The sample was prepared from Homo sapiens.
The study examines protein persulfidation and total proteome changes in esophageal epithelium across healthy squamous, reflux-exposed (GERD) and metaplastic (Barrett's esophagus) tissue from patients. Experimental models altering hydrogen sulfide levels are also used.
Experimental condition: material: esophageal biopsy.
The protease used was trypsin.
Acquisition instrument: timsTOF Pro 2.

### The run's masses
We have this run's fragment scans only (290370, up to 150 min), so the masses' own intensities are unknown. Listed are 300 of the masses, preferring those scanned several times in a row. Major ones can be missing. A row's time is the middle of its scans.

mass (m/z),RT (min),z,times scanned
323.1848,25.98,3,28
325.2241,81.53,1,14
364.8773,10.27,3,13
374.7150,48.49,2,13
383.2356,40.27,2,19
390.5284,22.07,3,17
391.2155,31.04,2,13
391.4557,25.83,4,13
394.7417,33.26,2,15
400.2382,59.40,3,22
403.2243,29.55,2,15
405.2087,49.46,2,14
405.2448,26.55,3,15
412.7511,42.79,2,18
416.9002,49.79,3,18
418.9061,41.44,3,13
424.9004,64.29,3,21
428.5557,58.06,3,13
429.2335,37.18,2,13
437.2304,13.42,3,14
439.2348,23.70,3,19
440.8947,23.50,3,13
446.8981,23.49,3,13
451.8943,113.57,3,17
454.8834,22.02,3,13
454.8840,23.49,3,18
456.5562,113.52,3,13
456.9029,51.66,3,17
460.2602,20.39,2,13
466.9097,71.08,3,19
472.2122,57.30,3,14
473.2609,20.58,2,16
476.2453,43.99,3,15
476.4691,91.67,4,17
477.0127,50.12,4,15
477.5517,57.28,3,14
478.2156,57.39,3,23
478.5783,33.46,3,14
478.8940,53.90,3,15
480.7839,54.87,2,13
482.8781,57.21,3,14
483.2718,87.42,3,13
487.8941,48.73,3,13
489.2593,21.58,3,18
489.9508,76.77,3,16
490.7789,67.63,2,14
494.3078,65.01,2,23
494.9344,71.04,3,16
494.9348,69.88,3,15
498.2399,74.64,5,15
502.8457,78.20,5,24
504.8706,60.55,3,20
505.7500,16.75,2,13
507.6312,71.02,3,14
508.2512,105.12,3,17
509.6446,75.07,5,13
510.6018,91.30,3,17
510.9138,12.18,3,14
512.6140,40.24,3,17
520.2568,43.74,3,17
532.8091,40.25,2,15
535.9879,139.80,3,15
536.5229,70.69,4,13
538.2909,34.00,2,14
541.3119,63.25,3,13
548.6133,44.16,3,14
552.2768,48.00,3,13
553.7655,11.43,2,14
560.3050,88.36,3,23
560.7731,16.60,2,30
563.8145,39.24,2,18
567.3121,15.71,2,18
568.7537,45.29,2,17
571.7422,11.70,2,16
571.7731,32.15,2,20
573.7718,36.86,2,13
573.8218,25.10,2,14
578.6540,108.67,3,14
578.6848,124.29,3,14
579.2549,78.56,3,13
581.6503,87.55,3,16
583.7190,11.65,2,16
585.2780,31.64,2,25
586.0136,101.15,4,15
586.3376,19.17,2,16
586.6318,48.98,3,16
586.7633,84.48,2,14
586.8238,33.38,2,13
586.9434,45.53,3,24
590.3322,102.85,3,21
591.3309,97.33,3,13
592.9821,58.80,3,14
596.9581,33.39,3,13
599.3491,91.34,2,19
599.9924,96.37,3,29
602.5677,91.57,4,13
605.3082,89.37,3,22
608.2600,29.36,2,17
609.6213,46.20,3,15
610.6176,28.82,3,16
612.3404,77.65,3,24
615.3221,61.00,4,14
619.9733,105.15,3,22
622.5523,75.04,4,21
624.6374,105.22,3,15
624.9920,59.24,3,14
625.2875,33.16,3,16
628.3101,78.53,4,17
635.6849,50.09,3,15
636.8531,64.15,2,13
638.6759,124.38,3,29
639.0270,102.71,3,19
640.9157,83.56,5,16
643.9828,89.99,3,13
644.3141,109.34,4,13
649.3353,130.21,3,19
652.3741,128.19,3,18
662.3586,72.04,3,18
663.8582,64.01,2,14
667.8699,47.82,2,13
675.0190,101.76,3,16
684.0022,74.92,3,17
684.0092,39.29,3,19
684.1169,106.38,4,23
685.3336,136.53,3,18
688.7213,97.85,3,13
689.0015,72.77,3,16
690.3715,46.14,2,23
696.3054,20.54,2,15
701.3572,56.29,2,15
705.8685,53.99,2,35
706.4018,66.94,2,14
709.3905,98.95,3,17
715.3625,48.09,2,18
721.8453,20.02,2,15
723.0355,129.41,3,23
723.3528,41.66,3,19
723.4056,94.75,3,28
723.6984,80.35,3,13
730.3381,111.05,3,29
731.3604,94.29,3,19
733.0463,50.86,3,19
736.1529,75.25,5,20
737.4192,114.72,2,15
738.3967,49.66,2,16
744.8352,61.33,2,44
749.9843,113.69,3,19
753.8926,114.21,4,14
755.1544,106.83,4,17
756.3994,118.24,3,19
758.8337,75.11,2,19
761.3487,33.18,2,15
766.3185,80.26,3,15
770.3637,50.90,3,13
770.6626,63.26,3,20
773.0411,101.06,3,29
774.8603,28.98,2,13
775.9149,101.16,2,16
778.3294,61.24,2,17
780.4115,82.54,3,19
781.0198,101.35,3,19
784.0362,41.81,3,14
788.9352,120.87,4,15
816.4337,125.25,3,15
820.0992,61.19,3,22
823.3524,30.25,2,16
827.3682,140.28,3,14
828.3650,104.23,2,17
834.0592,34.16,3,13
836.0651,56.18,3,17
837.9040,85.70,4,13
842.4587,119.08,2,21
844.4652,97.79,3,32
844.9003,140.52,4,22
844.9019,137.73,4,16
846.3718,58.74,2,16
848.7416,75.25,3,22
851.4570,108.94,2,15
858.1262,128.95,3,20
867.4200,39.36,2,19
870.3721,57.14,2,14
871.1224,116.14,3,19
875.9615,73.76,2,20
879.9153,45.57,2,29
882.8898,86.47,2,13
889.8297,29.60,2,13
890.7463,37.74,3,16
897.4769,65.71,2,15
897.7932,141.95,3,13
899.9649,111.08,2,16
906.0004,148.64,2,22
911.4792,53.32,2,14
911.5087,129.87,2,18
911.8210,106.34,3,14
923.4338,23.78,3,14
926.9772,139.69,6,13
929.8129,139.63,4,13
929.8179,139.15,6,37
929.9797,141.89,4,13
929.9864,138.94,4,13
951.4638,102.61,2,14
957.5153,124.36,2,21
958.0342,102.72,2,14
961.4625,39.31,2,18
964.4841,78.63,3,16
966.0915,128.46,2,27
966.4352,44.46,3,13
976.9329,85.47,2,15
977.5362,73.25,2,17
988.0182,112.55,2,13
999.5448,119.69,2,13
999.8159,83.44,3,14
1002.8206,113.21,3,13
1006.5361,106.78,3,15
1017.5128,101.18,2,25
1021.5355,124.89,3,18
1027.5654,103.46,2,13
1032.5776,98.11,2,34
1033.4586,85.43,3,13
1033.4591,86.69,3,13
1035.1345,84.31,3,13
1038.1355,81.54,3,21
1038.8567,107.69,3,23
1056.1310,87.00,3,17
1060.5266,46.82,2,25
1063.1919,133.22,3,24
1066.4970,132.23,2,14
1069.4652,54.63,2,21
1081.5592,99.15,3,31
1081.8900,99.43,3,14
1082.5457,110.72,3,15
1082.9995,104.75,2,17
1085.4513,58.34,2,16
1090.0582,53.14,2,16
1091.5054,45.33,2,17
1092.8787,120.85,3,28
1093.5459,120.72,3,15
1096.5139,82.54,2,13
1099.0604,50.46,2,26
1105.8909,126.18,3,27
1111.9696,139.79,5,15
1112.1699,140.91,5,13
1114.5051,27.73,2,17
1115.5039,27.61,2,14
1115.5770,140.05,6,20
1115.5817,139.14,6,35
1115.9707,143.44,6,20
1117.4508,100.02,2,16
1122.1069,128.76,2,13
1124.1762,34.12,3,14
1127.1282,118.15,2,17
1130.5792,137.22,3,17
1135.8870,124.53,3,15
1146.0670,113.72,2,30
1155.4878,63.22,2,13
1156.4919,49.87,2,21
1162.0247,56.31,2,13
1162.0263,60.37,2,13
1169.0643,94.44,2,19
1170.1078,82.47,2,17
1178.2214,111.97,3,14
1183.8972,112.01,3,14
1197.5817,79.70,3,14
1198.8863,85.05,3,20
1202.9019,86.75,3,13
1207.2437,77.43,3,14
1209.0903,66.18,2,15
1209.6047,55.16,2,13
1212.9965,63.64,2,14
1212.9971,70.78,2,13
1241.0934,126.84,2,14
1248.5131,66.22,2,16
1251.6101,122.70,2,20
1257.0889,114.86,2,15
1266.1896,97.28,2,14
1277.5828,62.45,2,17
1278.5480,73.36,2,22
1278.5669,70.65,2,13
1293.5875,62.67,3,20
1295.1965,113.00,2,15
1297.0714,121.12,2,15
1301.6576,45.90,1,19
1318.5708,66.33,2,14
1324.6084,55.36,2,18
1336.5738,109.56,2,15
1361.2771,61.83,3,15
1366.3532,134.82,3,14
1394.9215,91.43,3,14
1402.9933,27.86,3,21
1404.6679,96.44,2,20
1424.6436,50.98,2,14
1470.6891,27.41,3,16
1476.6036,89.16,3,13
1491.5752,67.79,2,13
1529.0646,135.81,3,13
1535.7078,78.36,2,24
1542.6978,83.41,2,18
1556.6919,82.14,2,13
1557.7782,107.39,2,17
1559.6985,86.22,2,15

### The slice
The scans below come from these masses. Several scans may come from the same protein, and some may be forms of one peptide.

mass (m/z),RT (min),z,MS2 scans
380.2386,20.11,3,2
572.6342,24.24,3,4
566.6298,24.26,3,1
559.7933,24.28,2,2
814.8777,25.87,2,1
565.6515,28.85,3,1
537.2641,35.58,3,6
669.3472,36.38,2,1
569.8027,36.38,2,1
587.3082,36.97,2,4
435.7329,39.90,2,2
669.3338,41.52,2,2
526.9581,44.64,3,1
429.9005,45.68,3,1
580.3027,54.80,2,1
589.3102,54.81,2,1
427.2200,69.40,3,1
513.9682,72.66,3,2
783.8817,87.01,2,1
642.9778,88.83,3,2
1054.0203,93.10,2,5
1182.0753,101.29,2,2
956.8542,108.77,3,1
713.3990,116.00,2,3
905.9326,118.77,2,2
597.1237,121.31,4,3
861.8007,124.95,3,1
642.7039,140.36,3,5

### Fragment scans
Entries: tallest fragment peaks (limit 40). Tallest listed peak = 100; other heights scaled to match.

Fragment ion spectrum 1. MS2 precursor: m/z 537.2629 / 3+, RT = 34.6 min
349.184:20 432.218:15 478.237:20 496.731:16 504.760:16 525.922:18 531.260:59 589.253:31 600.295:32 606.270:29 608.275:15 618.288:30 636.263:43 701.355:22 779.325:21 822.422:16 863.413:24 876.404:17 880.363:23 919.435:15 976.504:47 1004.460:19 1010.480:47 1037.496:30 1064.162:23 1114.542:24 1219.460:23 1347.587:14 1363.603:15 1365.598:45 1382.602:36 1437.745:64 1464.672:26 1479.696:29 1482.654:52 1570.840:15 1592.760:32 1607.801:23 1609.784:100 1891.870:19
Peaks accounted for: none made
Best match: no reliable match

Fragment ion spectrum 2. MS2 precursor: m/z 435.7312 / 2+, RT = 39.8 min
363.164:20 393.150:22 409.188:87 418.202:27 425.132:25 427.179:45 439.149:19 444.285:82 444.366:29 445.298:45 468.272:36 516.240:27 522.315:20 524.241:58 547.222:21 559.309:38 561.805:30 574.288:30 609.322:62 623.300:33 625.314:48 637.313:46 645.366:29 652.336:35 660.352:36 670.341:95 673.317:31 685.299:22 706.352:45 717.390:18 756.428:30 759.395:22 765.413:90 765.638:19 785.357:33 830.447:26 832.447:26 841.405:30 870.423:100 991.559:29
Peaks accounted for: 444.285 [y4]; 559.309 [y5 +D]; 660.352 [y6 +T]; 427.179 [b4]; 524.241 [b5 +P]; 637.313 [b6 +I]; 756.428 [y7-NH3]; 706.352 [b7-H2O]; 609.322 [a6]
Best match: D[Dehydrated]LTDPISK - 0.85
Protein: Envoplakin (EVPL, Q92817)

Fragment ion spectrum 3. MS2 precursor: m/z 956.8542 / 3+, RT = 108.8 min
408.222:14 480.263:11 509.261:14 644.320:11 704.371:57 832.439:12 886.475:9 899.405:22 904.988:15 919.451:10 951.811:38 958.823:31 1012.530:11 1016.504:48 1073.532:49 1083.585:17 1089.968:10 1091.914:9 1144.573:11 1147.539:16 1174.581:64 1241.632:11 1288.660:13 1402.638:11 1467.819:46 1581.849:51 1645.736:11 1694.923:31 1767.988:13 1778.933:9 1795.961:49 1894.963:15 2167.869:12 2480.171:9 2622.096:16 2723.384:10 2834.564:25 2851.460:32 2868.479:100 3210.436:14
Peaks accounted for: 408.222 [y3 +NFK]; 704.371 [y6 +PQA]; 832.439 [y7 +Q]; 919.451 [y8 +S]; 1016.504 [y9 +P]; 1073.532 [y10 +G]; 1174.581 [y11 +T]; 886.475 [b7]; 1144.573 [b10 +SGN]; 1241.632 [b11 +P]; 1467.819 [b13 +LL]; 1581.849 [b14 +N]; 1694.923 [b15 +L]; 1795.961 [b16 +T]; 1012.530 [b9-H2O]; 1778.933 [b16-NH3]; 2868.479 [precursor]
Best match: IRM[Oxidation]ENILSGNPLLNLTGPSQPQANFK - 0.90
Protein: Spliceosome-associated protein CWC15 homolog (CWC15, Q9P013)

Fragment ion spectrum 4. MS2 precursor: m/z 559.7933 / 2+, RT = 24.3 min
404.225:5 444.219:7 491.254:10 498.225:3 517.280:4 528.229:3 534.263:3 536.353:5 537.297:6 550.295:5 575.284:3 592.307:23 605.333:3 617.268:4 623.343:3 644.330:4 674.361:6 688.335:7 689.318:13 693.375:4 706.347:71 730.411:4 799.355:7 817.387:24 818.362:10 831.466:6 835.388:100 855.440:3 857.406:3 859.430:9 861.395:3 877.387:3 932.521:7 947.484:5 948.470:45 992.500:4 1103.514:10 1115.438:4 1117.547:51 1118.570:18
Peaks accounted for: 404.225 [y3 +TQR]; 491.254 [y4 +S]; 592.307 [y5 +T]; 706.347 [y6 +N]; 835.388 [y7 +E]; 948.470 [y8 +I]; 575.284 [y5-NH3]; 688.335 [y6-H2O]; 689.318 [y6-NH3]; 817.387 [y7-H2O]; 818.362 [y7-NH3]
Best match: GLIENTSTQR - 0.99
Protein: Envoplakin (EVPL, Q92817)

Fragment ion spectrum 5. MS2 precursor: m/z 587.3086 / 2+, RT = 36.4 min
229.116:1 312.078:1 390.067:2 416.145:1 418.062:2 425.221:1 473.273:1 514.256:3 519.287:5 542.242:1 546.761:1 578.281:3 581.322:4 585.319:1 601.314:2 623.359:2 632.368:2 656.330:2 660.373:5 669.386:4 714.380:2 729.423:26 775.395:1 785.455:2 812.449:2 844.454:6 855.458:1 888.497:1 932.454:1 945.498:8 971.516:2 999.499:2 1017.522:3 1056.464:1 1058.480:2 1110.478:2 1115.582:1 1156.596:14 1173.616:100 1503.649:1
Peaks accounted for: 519.287 [y4]; 632.368 [y5 +I]; 729.423 [y6 +P]; 844.454 [y7 +D]; 945.498 [y8 +T]; 229.116 [b2 +DL]; 542.242 [b5 +TDP]; 999.499 [b9]
Best match: DLTDPISKER - 0.99
Protein: Envoplakin (EVPL, Q92817)

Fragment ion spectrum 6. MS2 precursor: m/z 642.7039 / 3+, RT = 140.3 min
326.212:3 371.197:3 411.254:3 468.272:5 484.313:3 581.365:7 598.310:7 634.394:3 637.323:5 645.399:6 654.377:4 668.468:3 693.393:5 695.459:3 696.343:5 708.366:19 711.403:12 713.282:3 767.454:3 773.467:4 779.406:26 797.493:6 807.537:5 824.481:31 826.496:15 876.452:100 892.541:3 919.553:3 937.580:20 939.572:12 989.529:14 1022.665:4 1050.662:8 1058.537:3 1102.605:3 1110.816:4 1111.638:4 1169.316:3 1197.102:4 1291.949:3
Peaks accounted for: 637.323 [y5]; 708.366 [y6 +A]; 779.406 [y7 +A]; 876.452 [y8 +P]; 989.529 [y9 +L]; 1102.605 [y10 +L]; 598.310 [b6]; 711.403 [b7 +L]; 824.481 [b8 +L]; 937.580 [b9 +L]; 1050.662 [b10 +L]; 645.399 [b13²⁺ +PAA]; 693.393 [b7-H2O]; 919.553 [b9-H2O]; 581.365 [PLSGLL internal]
Best match: KDPLSGLLLLPAALEGYR - 0.90
Protein: Envoplakin (EVPL, Q92817)

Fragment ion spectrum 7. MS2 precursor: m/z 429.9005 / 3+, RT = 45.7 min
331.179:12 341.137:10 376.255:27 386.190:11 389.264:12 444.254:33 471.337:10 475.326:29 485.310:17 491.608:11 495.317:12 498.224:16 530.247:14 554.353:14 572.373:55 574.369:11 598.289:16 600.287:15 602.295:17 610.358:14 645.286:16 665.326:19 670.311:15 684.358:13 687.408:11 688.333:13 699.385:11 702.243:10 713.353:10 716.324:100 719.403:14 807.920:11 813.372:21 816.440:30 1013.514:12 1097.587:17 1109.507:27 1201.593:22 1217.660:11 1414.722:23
Peaks accounted for: 376.255 [y3 +TKK]; 475.326 [y4 +V]; 572.373 [y5 +P]; 687.408 [y6 +D]; 816.440 [y7 +E]; 716.324 [b7]; 813.372 [b8 +P]; 1013.514 [b10 +VT]; 688.333 [a7]
Best match: AFT[Dehydrated]GIEDPVTKK - 0.80
Protein: Envoplakin (EVPL, Q92817), if the peptide is right

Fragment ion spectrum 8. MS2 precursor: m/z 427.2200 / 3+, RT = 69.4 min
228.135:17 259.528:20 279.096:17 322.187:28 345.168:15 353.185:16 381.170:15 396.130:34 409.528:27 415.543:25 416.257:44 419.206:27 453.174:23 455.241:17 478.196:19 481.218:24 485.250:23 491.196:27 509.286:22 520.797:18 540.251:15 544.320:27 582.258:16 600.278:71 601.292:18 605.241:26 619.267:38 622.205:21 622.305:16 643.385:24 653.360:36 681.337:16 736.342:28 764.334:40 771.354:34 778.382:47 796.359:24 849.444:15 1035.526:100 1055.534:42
Peaks accounted for: 416.257 [y3 +QLR]; 544.320 [y4 +Q]; 643.385 [y5 +V]; 455.241 [y7²⁺ +LE[Cation:Al]]; 736.342 [b6]; 778.382 [y6-H2O]; 353.185 [b3-H2O]; 619.267 [b5-H2O]; 396.130 [ELE[Cation:Al] internal]
Best match: QLELEVQQLR + an aluminium ion in place of three protons (+23.958 Da) (site open) - 0.40
Protein: Envoplakin (EVPL, Q92817), if the peptide is right

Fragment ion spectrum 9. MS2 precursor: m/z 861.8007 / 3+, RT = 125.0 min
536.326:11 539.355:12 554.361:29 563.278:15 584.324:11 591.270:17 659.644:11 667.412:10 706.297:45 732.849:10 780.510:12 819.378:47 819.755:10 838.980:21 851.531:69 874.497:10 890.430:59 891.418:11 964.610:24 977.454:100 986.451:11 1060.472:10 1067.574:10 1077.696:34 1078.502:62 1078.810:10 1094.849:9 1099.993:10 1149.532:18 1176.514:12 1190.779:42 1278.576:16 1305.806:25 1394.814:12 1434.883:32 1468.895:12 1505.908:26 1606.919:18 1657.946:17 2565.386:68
Peaks accounted for: 591.270 [y5]; 706.297 [y6 +D]; 819.378 [y7 +L]; 890.430 [y8 +A]; 977.454 [y9 +S]; 1078.502 [y10 +T]; 1149.532 [y11 +A]; 1278.576 [y12 +E]; 554.361 [b5]; 851.531 [b8 +PTV]; 964.610 [b9 +L]; 1077.696 [b10 +I]; 539.355 [b10²⁺]; 1190.779 [b11 +L]; 1305.806 [b12 +D]; 1505.908 [b14 +EA]; 1606.919 [b15 +T]; 1060.472 [y10-H2O]; 838.980 [b16-NH3²⁺]; 874.497 [b17-NH3²⁺]
Best match: ALIKQPTVLILDEATSALDAESER - 0.99
Protein: Mitochondrial potassium channel ATP-binding subunit (ABCB8, Q9NUT2)

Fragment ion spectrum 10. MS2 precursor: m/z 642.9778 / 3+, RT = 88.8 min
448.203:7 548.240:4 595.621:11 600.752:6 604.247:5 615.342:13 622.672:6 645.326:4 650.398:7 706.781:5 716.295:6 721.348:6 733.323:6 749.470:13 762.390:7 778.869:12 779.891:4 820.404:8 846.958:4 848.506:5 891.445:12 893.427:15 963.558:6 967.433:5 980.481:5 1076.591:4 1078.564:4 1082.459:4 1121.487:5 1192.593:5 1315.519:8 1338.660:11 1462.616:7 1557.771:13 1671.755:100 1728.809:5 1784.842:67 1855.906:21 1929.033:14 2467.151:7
Peaks accounted for: 615.342 [y6]; 891.445 [y8 +EF]; 1338.660 [y12]; 778.869 [y13²⁺ +W[Dioxidation]]; 1671.755 [y14 +D]; 1784.842 [y15 +I]; 595.621 [y15³⁺]
Best match: AAIDW[Dioxidation]FDGKEFSGNPIK - 0.90
Protein: RNA-binding protein FUS (FUS, P35637)

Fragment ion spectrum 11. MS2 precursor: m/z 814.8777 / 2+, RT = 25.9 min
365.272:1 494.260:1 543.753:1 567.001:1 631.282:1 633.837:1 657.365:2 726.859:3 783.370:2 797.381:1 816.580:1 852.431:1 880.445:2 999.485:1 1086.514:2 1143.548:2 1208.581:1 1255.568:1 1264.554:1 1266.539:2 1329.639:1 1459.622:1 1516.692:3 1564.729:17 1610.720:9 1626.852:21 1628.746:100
Peaks accounted for: 494.260 [y4]; 852.431 [y7 +TKE]; 999.485 [y8 +M[Oxidation]]; 1086.514 [y9 +S]; 543.753 [y9²⁺]; 1143.548 [y10 +G]; 1264.554 [b12]; 1208.581 [y11-CH4SO]; 1255.568 [y11-NH3]; 1628.746 [precursor]
Best match: LGEGEGSM[Oxidation]TKEEFAK - 0.90
Protein: Sorting nexin-5 (SNX5, Q9Y5X3)

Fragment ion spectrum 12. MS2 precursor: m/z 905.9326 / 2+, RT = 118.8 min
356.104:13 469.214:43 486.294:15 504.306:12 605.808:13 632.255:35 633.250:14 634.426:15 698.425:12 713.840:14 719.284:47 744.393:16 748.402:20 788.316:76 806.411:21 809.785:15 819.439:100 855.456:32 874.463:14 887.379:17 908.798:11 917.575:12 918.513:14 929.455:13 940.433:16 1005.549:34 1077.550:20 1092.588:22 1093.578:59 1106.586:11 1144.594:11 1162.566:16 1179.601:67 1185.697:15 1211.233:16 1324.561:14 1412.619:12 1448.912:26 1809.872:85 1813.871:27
Peaks accounted for: 748.402 [y6]; 819.439 [y7 +A]; 918.513 [y8 +V]; 1005.549 [y9 +S]; 1092.588 [y10 +S]; 1179.601 [y11 +S]; 632.255 [b5]; 719.284 [b6 +S]; 1324.561 [b12]; 1162.566 [y11-NH3]; 788.316 [b7-H2O]
Best match: [Gln->pyro-Glu]-QLDEYSSSVANFLQAR - 0.90
Protein: Long-chain fatty acid transport protein 4 (SLC27A4, Q6P1M0)

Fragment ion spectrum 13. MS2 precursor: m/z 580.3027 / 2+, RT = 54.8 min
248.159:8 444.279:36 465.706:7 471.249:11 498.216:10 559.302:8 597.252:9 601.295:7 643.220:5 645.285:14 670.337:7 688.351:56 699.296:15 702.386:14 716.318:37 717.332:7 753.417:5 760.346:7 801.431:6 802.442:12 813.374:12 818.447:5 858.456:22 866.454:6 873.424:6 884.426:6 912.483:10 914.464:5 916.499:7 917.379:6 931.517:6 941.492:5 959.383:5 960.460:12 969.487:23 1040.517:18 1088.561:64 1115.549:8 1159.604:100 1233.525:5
Peaks accounted for: 248.159 [y2 +TK]; 444.279 [y4 +PV]; 559.302 [y5 +D]; 688.351 [y6 +E]; 801.431 [y7 +I]; 858.456 [y8 +G]; 941.492 [y9 +T[Dehydrated]]; 471.249 [y9²⁺]; 1088.561 [y10 +F]; 601.295 [b6]; 716.318 [b7 +D]; 813.374 [b8 +P]; 670.337 [y6-H2O]
Best match: AFT[Dehydrated]GIEDPVTK - 0.90
Protein: Envoplakin (EVPL, Q92817)

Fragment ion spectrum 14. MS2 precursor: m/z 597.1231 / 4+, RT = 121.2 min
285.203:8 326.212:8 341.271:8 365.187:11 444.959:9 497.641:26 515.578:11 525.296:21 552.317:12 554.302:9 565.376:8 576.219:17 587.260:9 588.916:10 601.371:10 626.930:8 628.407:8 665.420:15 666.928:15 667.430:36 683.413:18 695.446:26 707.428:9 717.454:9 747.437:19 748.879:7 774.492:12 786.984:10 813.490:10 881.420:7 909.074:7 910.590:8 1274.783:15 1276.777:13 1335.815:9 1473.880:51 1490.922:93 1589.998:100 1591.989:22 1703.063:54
Peaks accounted for: 666.928 [y11²⁺]; 444.959 [y11³⁺]; 695.446 [y12²⁺ +G]; 1490.922 [y13 +T]; 497.641 [y13³⁺]; 1589.998 [y14 +V]; 1703.063 [y15 +L]; 683.413 [b7]; 1473.880 [y13-NH3]; 786.984 [y14-NH3²⁺]; 552.317 [b6-H2O]
Best match: QLASGLLLVTGPLVLNRVPLRR - 0.60
Protein: Large ribosomal subunit protein eL6 (RPL6, Q02878), if the peptide is right

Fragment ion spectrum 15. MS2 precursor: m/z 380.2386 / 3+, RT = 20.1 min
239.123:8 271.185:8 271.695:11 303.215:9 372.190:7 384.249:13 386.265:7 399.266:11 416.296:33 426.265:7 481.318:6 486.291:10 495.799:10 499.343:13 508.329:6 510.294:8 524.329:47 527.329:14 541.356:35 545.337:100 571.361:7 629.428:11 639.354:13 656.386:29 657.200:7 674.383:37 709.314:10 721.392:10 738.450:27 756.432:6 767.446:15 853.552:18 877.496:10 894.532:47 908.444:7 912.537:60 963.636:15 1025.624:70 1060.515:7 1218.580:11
Peaks accounted for: 541.356 [y4]; 271.185 [y4²⁺]; 656.386 [y5 +D]; 912.537 [y7 +QK]; 1025.624 [y8 +I]; 524.329 [y4-NH3]; 639.354 [y5-NH3]; 767.446 [y6-NH3]; 894.532 [y7-H2O]; 372.190 [QKD internal]
Best match: IIQKDPLRR - 0.99
Protein: Long-chain fatty acid transport protein 4 (SLC27A4, Q6P1M0)

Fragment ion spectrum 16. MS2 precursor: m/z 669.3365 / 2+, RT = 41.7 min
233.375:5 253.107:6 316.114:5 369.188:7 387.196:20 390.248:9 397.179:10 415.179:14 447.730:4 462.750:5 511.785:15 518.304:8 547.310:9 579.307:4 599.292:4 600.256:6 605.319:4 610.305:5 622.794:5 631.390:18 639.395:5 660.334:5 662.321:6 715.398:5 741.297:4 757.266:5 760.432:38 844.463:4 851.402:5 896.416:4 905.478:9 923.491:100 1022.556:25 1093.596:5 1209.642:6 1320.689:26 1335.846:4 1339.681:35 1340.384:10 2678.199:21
Peaks accounted for: 390.248 [y3 +SKR]; 518.304 [y4 +Q]; 631.390 [y5 +L]; 760.432 [y6 +E]; 923.491 [y7 +Y]; 1022.556 [y8 +V]; 511.785 [y8²⁺]; 1093.596 [y9 +A]; 547.310 [y9²⁺]; 316.114 [b3 +EDA]; 415.179 [b4 +V]; 905.478 [y7-H2O]; 397.179 [b4-H2O]; 660.334 [precursor-H2O²⁺]
Best match: EDAVYELQSKR - 0.99
Protein: Envoplakin (EVPL, Q92817)

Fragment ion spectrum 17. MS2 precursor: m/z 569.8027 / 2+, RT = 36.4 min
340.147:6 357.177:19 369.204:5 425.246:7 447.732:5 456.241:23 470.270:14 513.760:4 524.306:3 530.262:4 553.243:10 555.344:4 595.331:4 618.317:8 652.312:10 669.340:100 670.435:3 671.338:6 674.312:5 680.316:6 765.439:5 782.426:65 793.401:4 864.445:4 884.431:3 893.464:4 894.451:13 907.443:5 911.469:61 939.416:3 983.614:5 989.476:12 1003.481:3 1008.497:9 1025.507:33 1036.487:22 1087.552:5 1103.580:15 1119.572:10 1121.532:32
Peaks accounted for: 369.204 [y3 +HGR]; 669.340 [y6 +VNS]; 782.426 [y7 +L]; 911.469 [y8 +E]; 456.241 [y8²⁺]; 1025.507 [y9 +N]; 357.177 [b3 +LNE]; 470.270 [b4 +L]; 553.243 [y5-NH3]; 652.312 [y6-NH3]; 893.464 [y8-H2O]; 894.451 [y8-NH3]; 447.732 [y8-NH3²⁺]; 1008.497 [y9-NH3]; 340.147 [b3-NH3]
Best match: LNELVNSHGR - 0.99
Protein: Envoplakin (EVPL, Q92817)

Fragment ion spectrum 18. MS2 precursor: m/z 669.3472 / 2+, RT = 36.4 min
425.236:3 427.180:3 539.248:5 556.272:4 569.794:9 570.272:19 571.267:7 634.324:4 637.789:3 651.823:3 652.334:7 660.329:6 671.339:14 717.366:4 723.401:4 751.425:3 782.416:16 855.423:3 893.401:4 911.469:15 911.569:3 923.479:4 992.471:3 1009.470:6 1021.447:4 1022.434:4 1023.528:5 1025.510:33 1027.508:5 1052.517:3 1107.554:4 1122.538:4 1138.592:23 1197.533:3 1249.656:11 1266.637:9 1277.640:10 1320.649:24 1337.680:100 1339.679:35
Compared with scan 17, this peptide measures about 199.09 Da heavier. Shared peaks include that scan's y7, y8 and y9. Moved by the same mass: scan 17's b3 to 556.272 (b5 here).
Peaks accounted for: 570.272 [y5]; 782.416 [y7 +LV]; 911.469 [y8 +E]; 1025.510 [y9 +N]; 1138.592 [y10 +L]; 569.794 [y10²⁺]; 1266.637 [y11 +Q]; 556.272 [b5]; 539.248 [b5-NH3]; 652.334 [b6-NH3]; 1337.680 [precursor]
Best match: AQLNELVNSHGR - 0.99
Protein: Envoplakin (EVPL, Q92817)

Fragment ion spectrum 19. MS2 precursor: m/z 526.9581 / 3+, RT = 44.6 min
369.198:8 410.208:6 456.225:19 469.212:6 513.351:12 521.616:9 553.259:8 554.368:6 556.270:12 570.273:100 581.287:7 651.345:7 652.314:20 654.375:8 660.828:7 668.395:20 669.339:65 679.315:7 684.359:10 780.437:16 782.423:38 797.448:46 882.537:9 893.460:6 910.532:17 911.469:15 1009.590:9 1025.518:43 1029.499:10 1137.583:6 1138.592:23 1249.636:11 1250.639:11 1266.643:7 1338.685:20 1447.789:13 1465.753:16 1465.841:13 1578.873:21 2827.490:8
Compared with scan 18, the neutral mass is about 241.17 Da heavier. The peaks in common include that scan's y5, y7, y8, y9, y10 and y11. Shifted by that mass: scan 18's b5 to 797.448 (b7 here).
Peaks accounted for: 369.198 [y3 +HGR]; 456.225 [y4 +S]; 570.273 [y5 +N]; 669.339 [y6 +V]; 782.423 [y7 +L]; 911.469 [y8 +E]; 1025.518 [y9 +N]; 1138.592 [y10 +L]; 1266.643 [y11 +Q]; 554.368 [b5]; 797.448 [b7 +NE]; 910.532 [b8 +L]; 1009.590 [b9 +V]; 652.314 [y6-NH3]; 893.460 [y8-H2O]; 1249.636 [y11-NH3]; 660.828 [y12-NH3²⁺]; 882.537 [a8]; 1578.873 [precursor]; 1250.639 [y11-NH3 isotope]
Best match: LKAQLNELVNSHGR - 0.99
Protein: Envoplakin (EVPL, Q92817)

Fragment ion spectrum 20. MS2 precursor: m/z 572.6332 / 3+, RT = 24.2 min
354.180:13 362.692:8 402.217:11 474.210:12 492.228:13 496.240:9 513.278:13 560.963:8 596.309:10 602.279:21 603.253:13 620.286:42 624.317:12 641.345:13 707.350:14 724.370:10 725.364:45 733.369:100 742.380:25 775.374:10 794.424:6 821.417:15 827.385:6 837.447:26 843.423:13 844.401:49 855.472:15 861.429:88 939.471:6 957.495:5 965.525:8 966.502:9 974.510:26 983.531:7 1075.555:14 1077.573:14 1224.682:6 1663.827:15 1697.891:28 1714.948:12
Peaks accounted for: 492.228 [y4]; 620.286 [y5 +Q]; 733.369 [y6 +L]; 861.429 [y7 +Q]; 974.510 [y8 +L]; 1075.555 [y9 +T]; 794.424 [y13²⁺]; 513.278 [b4]; 641.345 [b5 +Q]; 742.380 [b6 +T]; 855.472 [b7 +L]; 983.531 [b8 +Q]; 1224.682 [b10 +LQ]; 474.210 [y4-H2O]; 602.279 [y5-H2O]; 603.253 [y5-NH3]; 843.423 [y7-H2O]; 844.401 [y7-NH3]; 957.495 [y8-NH3]; 624.317 [b5-NH3]; 724.370 [b6-H2O]; 725.364 [b6-NH3]; 362.692 [b6-H2O²⁺]; 837.447 [b7-H2O]; 965.525 [b8-H2O]; 966.502 [b8-NH3]
Best match: QKQQQTLQLQEESK - 0.99
Protein: Envoplakin (EVPL, Q92817)

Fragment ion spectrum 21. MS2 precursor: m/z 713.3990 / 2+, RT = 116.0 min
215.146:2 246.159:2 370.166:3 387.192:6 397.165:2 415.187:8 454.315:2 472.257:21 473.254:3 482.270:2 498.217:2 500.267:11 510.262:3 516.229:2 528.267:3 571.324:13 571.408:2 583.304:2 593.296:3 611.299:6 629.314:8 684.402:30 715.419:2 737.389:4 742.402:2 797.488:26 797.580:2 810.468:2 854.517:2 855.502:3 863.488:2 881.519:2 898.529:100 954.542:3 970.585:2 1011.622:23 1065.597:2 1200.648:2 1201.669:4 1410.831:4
Peaks accounted for: 246.159 [y2 +AR]; 472.257 [y4 +PE]; 571.324 [y5 +V]; 684.402 [y6 +L]; 797.488 [y7 +L]; 898.529 [y8 +T]; 1011.622 [y9 +I]; 415.187 [b4]; 528.267 [b5 +I]; 629.314 [b6 +T]; 742.402 [b7 +L]; 954.542 [b9 +LV]; 881.519 [y8-NH3]; 397.165 [b4-H2O]; 510.262 [b5-H2O]; 611.299 [b6-H2O]
Best match: EGDLITLLVPEAR - 0.99
Protein: BAR/IMD domain-containing adapter protein 2 (BAIAP2, Q9UQB8)

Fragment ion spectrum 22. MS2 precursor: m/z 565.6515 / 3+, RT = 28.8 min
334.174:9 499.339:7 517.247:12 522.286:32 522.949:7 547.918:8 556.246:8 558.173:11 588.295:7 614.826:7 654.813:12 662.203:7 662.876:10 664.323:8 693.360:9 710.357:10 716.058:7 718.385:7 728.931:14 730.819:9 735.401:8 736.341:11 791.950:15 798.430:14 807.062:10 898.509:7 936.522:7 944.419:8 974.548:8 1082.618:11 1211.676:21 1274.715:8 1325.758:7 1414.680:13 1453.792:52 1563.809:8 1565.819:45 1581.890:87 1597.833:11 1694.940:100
Peaks accounted for: 798.430 [y7]; 1082.618 [y9 +KR]; 1211.676 [y10 +E]; 662.876 [y11²⁺ +L]; 1453.792 [y12 +E]; 1581.890 [y13 +Q]; 936.522 [y8-H2O]; 718.385 [y12-H2O²⁺]; 1563.809 [y13-H2O]; 1274.715 [b11-NH3]; 1694.940 [precursor]
Best match: IQELEKRPPTVQEK - 0.90
Protein: Envoplakin (EVPL, Q92817)

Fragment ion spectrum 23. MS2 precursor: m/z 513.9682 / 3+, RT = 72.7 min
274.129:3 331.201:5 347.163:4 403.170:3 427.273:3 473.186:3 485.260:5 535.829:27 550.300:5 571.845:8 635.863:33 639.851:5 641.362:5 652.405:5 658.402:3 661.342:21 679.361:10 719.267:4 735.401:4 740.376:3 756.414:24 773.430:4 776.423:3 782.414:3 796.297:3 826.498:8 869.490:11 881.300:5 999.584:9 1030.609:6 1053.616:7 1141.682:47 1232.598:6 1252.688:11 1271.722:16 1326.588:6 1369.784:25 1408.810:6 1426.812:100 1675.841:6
Peaks accounted for: 773.430 [y6]; 535.829 [y9²⁺ +ALI]; 1141.682 [y10 +A]; 635.863 [y11²⁺ +E]; 1369.784 [y12 +V]; 1426.812 [y13 +G]; 427.273 [y3-NH3]; 756.414 [y6-NH3]; 869.490 [y7-NH3]; 1053.616 [y9-NH3]; 1252.688 [y11-H2O]; 1408.810 [y13-H2O]
Best match: LGVEAALINTNLRR - 0.90
Protein: Long-chain fatty acid transport protein 4 (SLC27A4, Q6P1M0)

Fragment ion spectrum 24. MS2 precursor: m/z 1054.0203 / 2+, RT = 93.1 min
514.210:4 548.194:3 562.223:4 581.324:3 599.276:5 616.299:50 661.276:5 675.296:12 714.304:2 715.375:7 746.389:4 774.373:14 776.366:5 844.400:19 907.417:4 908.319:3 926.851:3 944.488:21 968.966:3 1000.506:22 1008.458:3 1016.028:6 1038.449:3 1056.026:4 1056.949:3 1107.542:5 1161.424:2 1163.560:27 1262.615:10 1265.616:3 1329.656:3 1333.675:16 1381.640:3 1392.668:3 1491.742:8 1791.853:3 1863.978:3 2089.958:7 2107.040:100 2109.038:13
Peaks accounted for: 616.299 [y6]; 715.375 [y7 +V]; 844.400 [y8 +E]; 1000.506 [y10 +GV]; 1163.560 [y11 +Y]; 1262.615 [y12 +V]; 1333.675 [y13 +A]; 675.296 [b6]; 774.373 [b7 +V]; 944.488 [b9 +AV]; 1107.542 [b10 +Y]; 1392.668 [b13 +GVE]; 1491.742 [b14 +V]; 599.276 [y6-NH3]; 2107.040 [precursor]
Best match: LLDM[Oxidation]ADVAVYGVEVPGTEGR - 0.90
Protein: Long-chain fatty acid transport protein 4 (SLC27A4, Q6P1M0)

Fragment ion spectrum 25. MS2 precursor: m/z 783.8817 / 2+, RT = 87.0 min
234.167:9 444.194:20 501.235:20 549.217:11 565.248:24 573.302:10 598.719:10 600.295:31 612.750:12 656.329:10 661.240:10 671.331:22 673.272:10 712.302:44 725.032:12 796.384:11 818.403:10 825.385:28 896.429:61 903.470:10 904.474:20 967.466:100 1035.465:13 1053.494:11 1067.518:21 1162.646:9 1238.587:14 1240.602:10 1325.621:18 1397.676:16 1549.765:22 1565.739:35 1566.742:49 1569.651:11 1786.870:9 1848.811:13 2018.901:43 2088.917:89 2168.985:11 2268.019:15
Peaks accounted for: 565.248 [y4]; 712.302 [y5 +F]; 825.385 [y6 +I]; 896.429 [y7 +A]; 967.466 [y8 +A]; 1238.587 [y11 +GDV]; 1325.621 [y12 +S]; 501.235 [b6]; 600.295 [b7 +V]; 671.331 [b8 +A]; 903.470 [y8-CH4SO]
Best match: GLASGDVAAIFM[Oxidation]ENR - 0.99
Protein: Long-chain fatty acid transport protein 4 (SLC27A4, Q6P1M0)

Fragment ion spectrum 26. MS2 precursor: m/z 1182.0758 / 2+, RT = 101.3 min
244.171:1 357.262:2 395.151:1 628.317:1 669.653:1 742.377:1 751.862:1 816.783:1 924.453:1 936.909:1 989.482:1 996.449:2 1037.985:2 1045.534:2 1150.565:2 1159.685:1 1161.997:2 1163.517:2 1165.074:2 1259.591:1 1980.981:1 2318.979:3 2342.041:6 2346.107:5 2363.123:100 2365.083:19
Peaks accounted for: 1045.534 [y18²⁺]; 742.377 [b7]; 1259.591 [b11]
Best match: SEGLQLNFQQNVDDAM[Oxidation]TVLPK - 0.60
Protein: Ubiquitin carboxyl-terminal hydrolase MINDY-1 (MINDY1, Q8N5J2), if the peptide is right

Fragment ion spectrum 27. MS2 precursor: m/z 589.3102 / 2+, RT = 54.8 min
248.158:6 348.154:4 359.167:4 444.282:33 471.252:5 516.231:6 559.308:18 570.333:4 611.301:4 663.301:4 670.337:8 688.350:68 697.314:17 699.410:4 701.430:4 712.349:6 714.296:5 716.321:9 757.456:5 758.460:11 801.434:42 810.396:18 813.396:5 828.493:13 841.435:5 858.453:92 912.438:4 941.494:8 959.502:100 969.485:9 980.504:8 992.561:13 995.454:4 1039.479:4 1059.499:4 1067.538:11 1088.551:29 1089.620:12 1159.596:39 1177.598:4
Against scan 13, this peptide measures about 18.02 Da heavier. Recurring here: scan 13's y2, y4, y5, y6, y7 and y8. Shifted by that mass: that scan's y9 to 959.502.
Peaks accounted for: 248.158 [y2 +TK]; 444.282 [y4 +PV]; 559.308 [y5 +D]; 688.350 [y6 +E]; 801.434 [y7 +I]; 858.453 [y8 +G]; 959.502 [y9 +T]; 670.337 [y6-H2O]; 841.435 [y8-NH3]; 941.494 [y9-H2O]; 471.252 [y9-H2O²⁺]; 1088.551 [y10-H2O]; 359.167 [b4-H2O]; 716.321 [b7-H2O]; 912.438 [b9-H2O]
Best match: AFTGIEDPVTK - 0.99
Protein: Envoplakin (EVPL, Q92817)

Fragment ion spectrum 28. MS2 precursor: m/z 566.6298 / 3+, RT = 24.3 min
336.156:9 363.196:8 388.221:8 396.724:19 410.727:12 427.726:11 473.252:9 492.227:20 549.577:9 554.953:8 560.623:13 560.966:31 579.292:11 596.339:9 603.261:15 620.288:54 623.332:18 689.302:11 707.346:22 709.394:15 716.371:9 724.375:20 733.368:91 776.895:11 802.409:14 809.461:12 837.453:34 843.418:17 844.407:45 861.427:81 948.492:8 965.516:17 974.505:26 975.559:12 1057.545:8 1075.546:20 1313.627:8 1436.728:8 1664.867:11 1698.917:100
Peaks accounted for: none made
Best match: unidentified

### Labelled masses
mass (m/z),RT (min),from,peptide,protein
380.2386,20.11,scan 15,IIQKDPLRR,SLC27A4
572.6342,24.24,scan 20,QKQQQTLQLQEESK,EVPL
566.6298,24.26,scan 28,unknown,-
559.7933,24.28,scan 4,GLIENTSTQR,EVPL
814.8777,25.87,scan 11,LGEGEGSM[Oxidation]TKEEFAK,SNX5
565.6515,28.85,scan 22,IQELEKRPPTVQEK,EVPL
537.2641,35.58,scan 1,unknown,-
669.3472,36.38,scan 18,AQLNELVNSHGR,EVPL
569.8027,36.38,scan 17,LNELVNSHGR,EVPL
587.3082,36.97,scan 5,DLTDPISKER,EVPL
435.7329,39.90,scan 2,D[Dehydrated]LTDPISK,EVPL
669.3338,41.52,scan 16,EDAVYELQSKR,EVPL
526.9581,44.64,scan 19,LKAQLNELVNSHGR,EVPL
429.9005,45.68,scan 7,AFT[Dehydrated]GIEDPVTKK (uncertain),"EVPL, if the peptide is right"
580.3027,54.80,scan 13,AFT[Dehydrated]GIEDPVTK,EVPL
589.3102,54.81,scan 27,AFTGIEDPVTK,EVPL
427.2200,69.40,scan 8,"QLELEVQQLR, carrying an aluminium ion in place of three protons (+23.958 Da) at an undetermined site (only a guess)","EVPL, if the peptide is right"
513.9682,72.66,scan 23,LGVEAALINTNLRR,SLC27A4
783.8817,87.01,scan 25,GLASGDVAAIFM[Oxidation]ENR,SLC27A4
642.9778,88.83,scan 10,AAIDW[Dioxidation]FDGKEFSGNPIK,FUS
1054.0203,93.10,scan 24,LLDM[Oxidation]ADVAVYGVEVPGTEGR,SLC27A4
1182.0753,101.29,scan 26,SEGLQLNFQQNVDDAM[Oxidation]TVLPK (uncertain),"MINDY1, if the peptide is right"
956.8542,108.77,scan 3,IRM[Oxidation]ENILSGNPLLNLTGPSQPQANFK,CWC15
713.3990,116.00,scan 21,EGDLITLLVPEAR,BAIAP2
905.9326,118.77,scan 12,[Gln->pyro-Glu]-QLDEYSSSVANFLQAR,SLC27A4
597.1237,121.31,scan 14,QLASGLLLVTGPLVLNRVPLRR (uncertain),"RPL6, if the peptide is right"
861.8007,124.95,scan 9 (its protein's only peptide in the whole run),ALIKQPTVLILDEATSALDAESER,ABCB8 (rests on one peptide)
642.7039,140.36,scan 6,KDPLSGLLLLPAALEGYR,EVPL

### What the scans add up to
- Scans 2, 4, 5, 6, 13, 16, 17, 18, 19, 20, 22 and 27: 11 peptides of Envoplakin (EVPL, Q92817). These scans cover residues 1273-1286, 1348-1358, 1446-1459, 1605-1618, 1886-1895, 1902-1912, 1981-1990 and 2002-2019 of its 2033 residues. Scans 7 and 8 may belong here too.
- Scans 12, 15, 23, 24 and 25: 5 peptides of Long-chain fatty acid transport protein 4 (SLC27A4, Q6P1M0). These scans cover residues 106-136, 149-162, 451-459 and 528-547 of its 643 residues.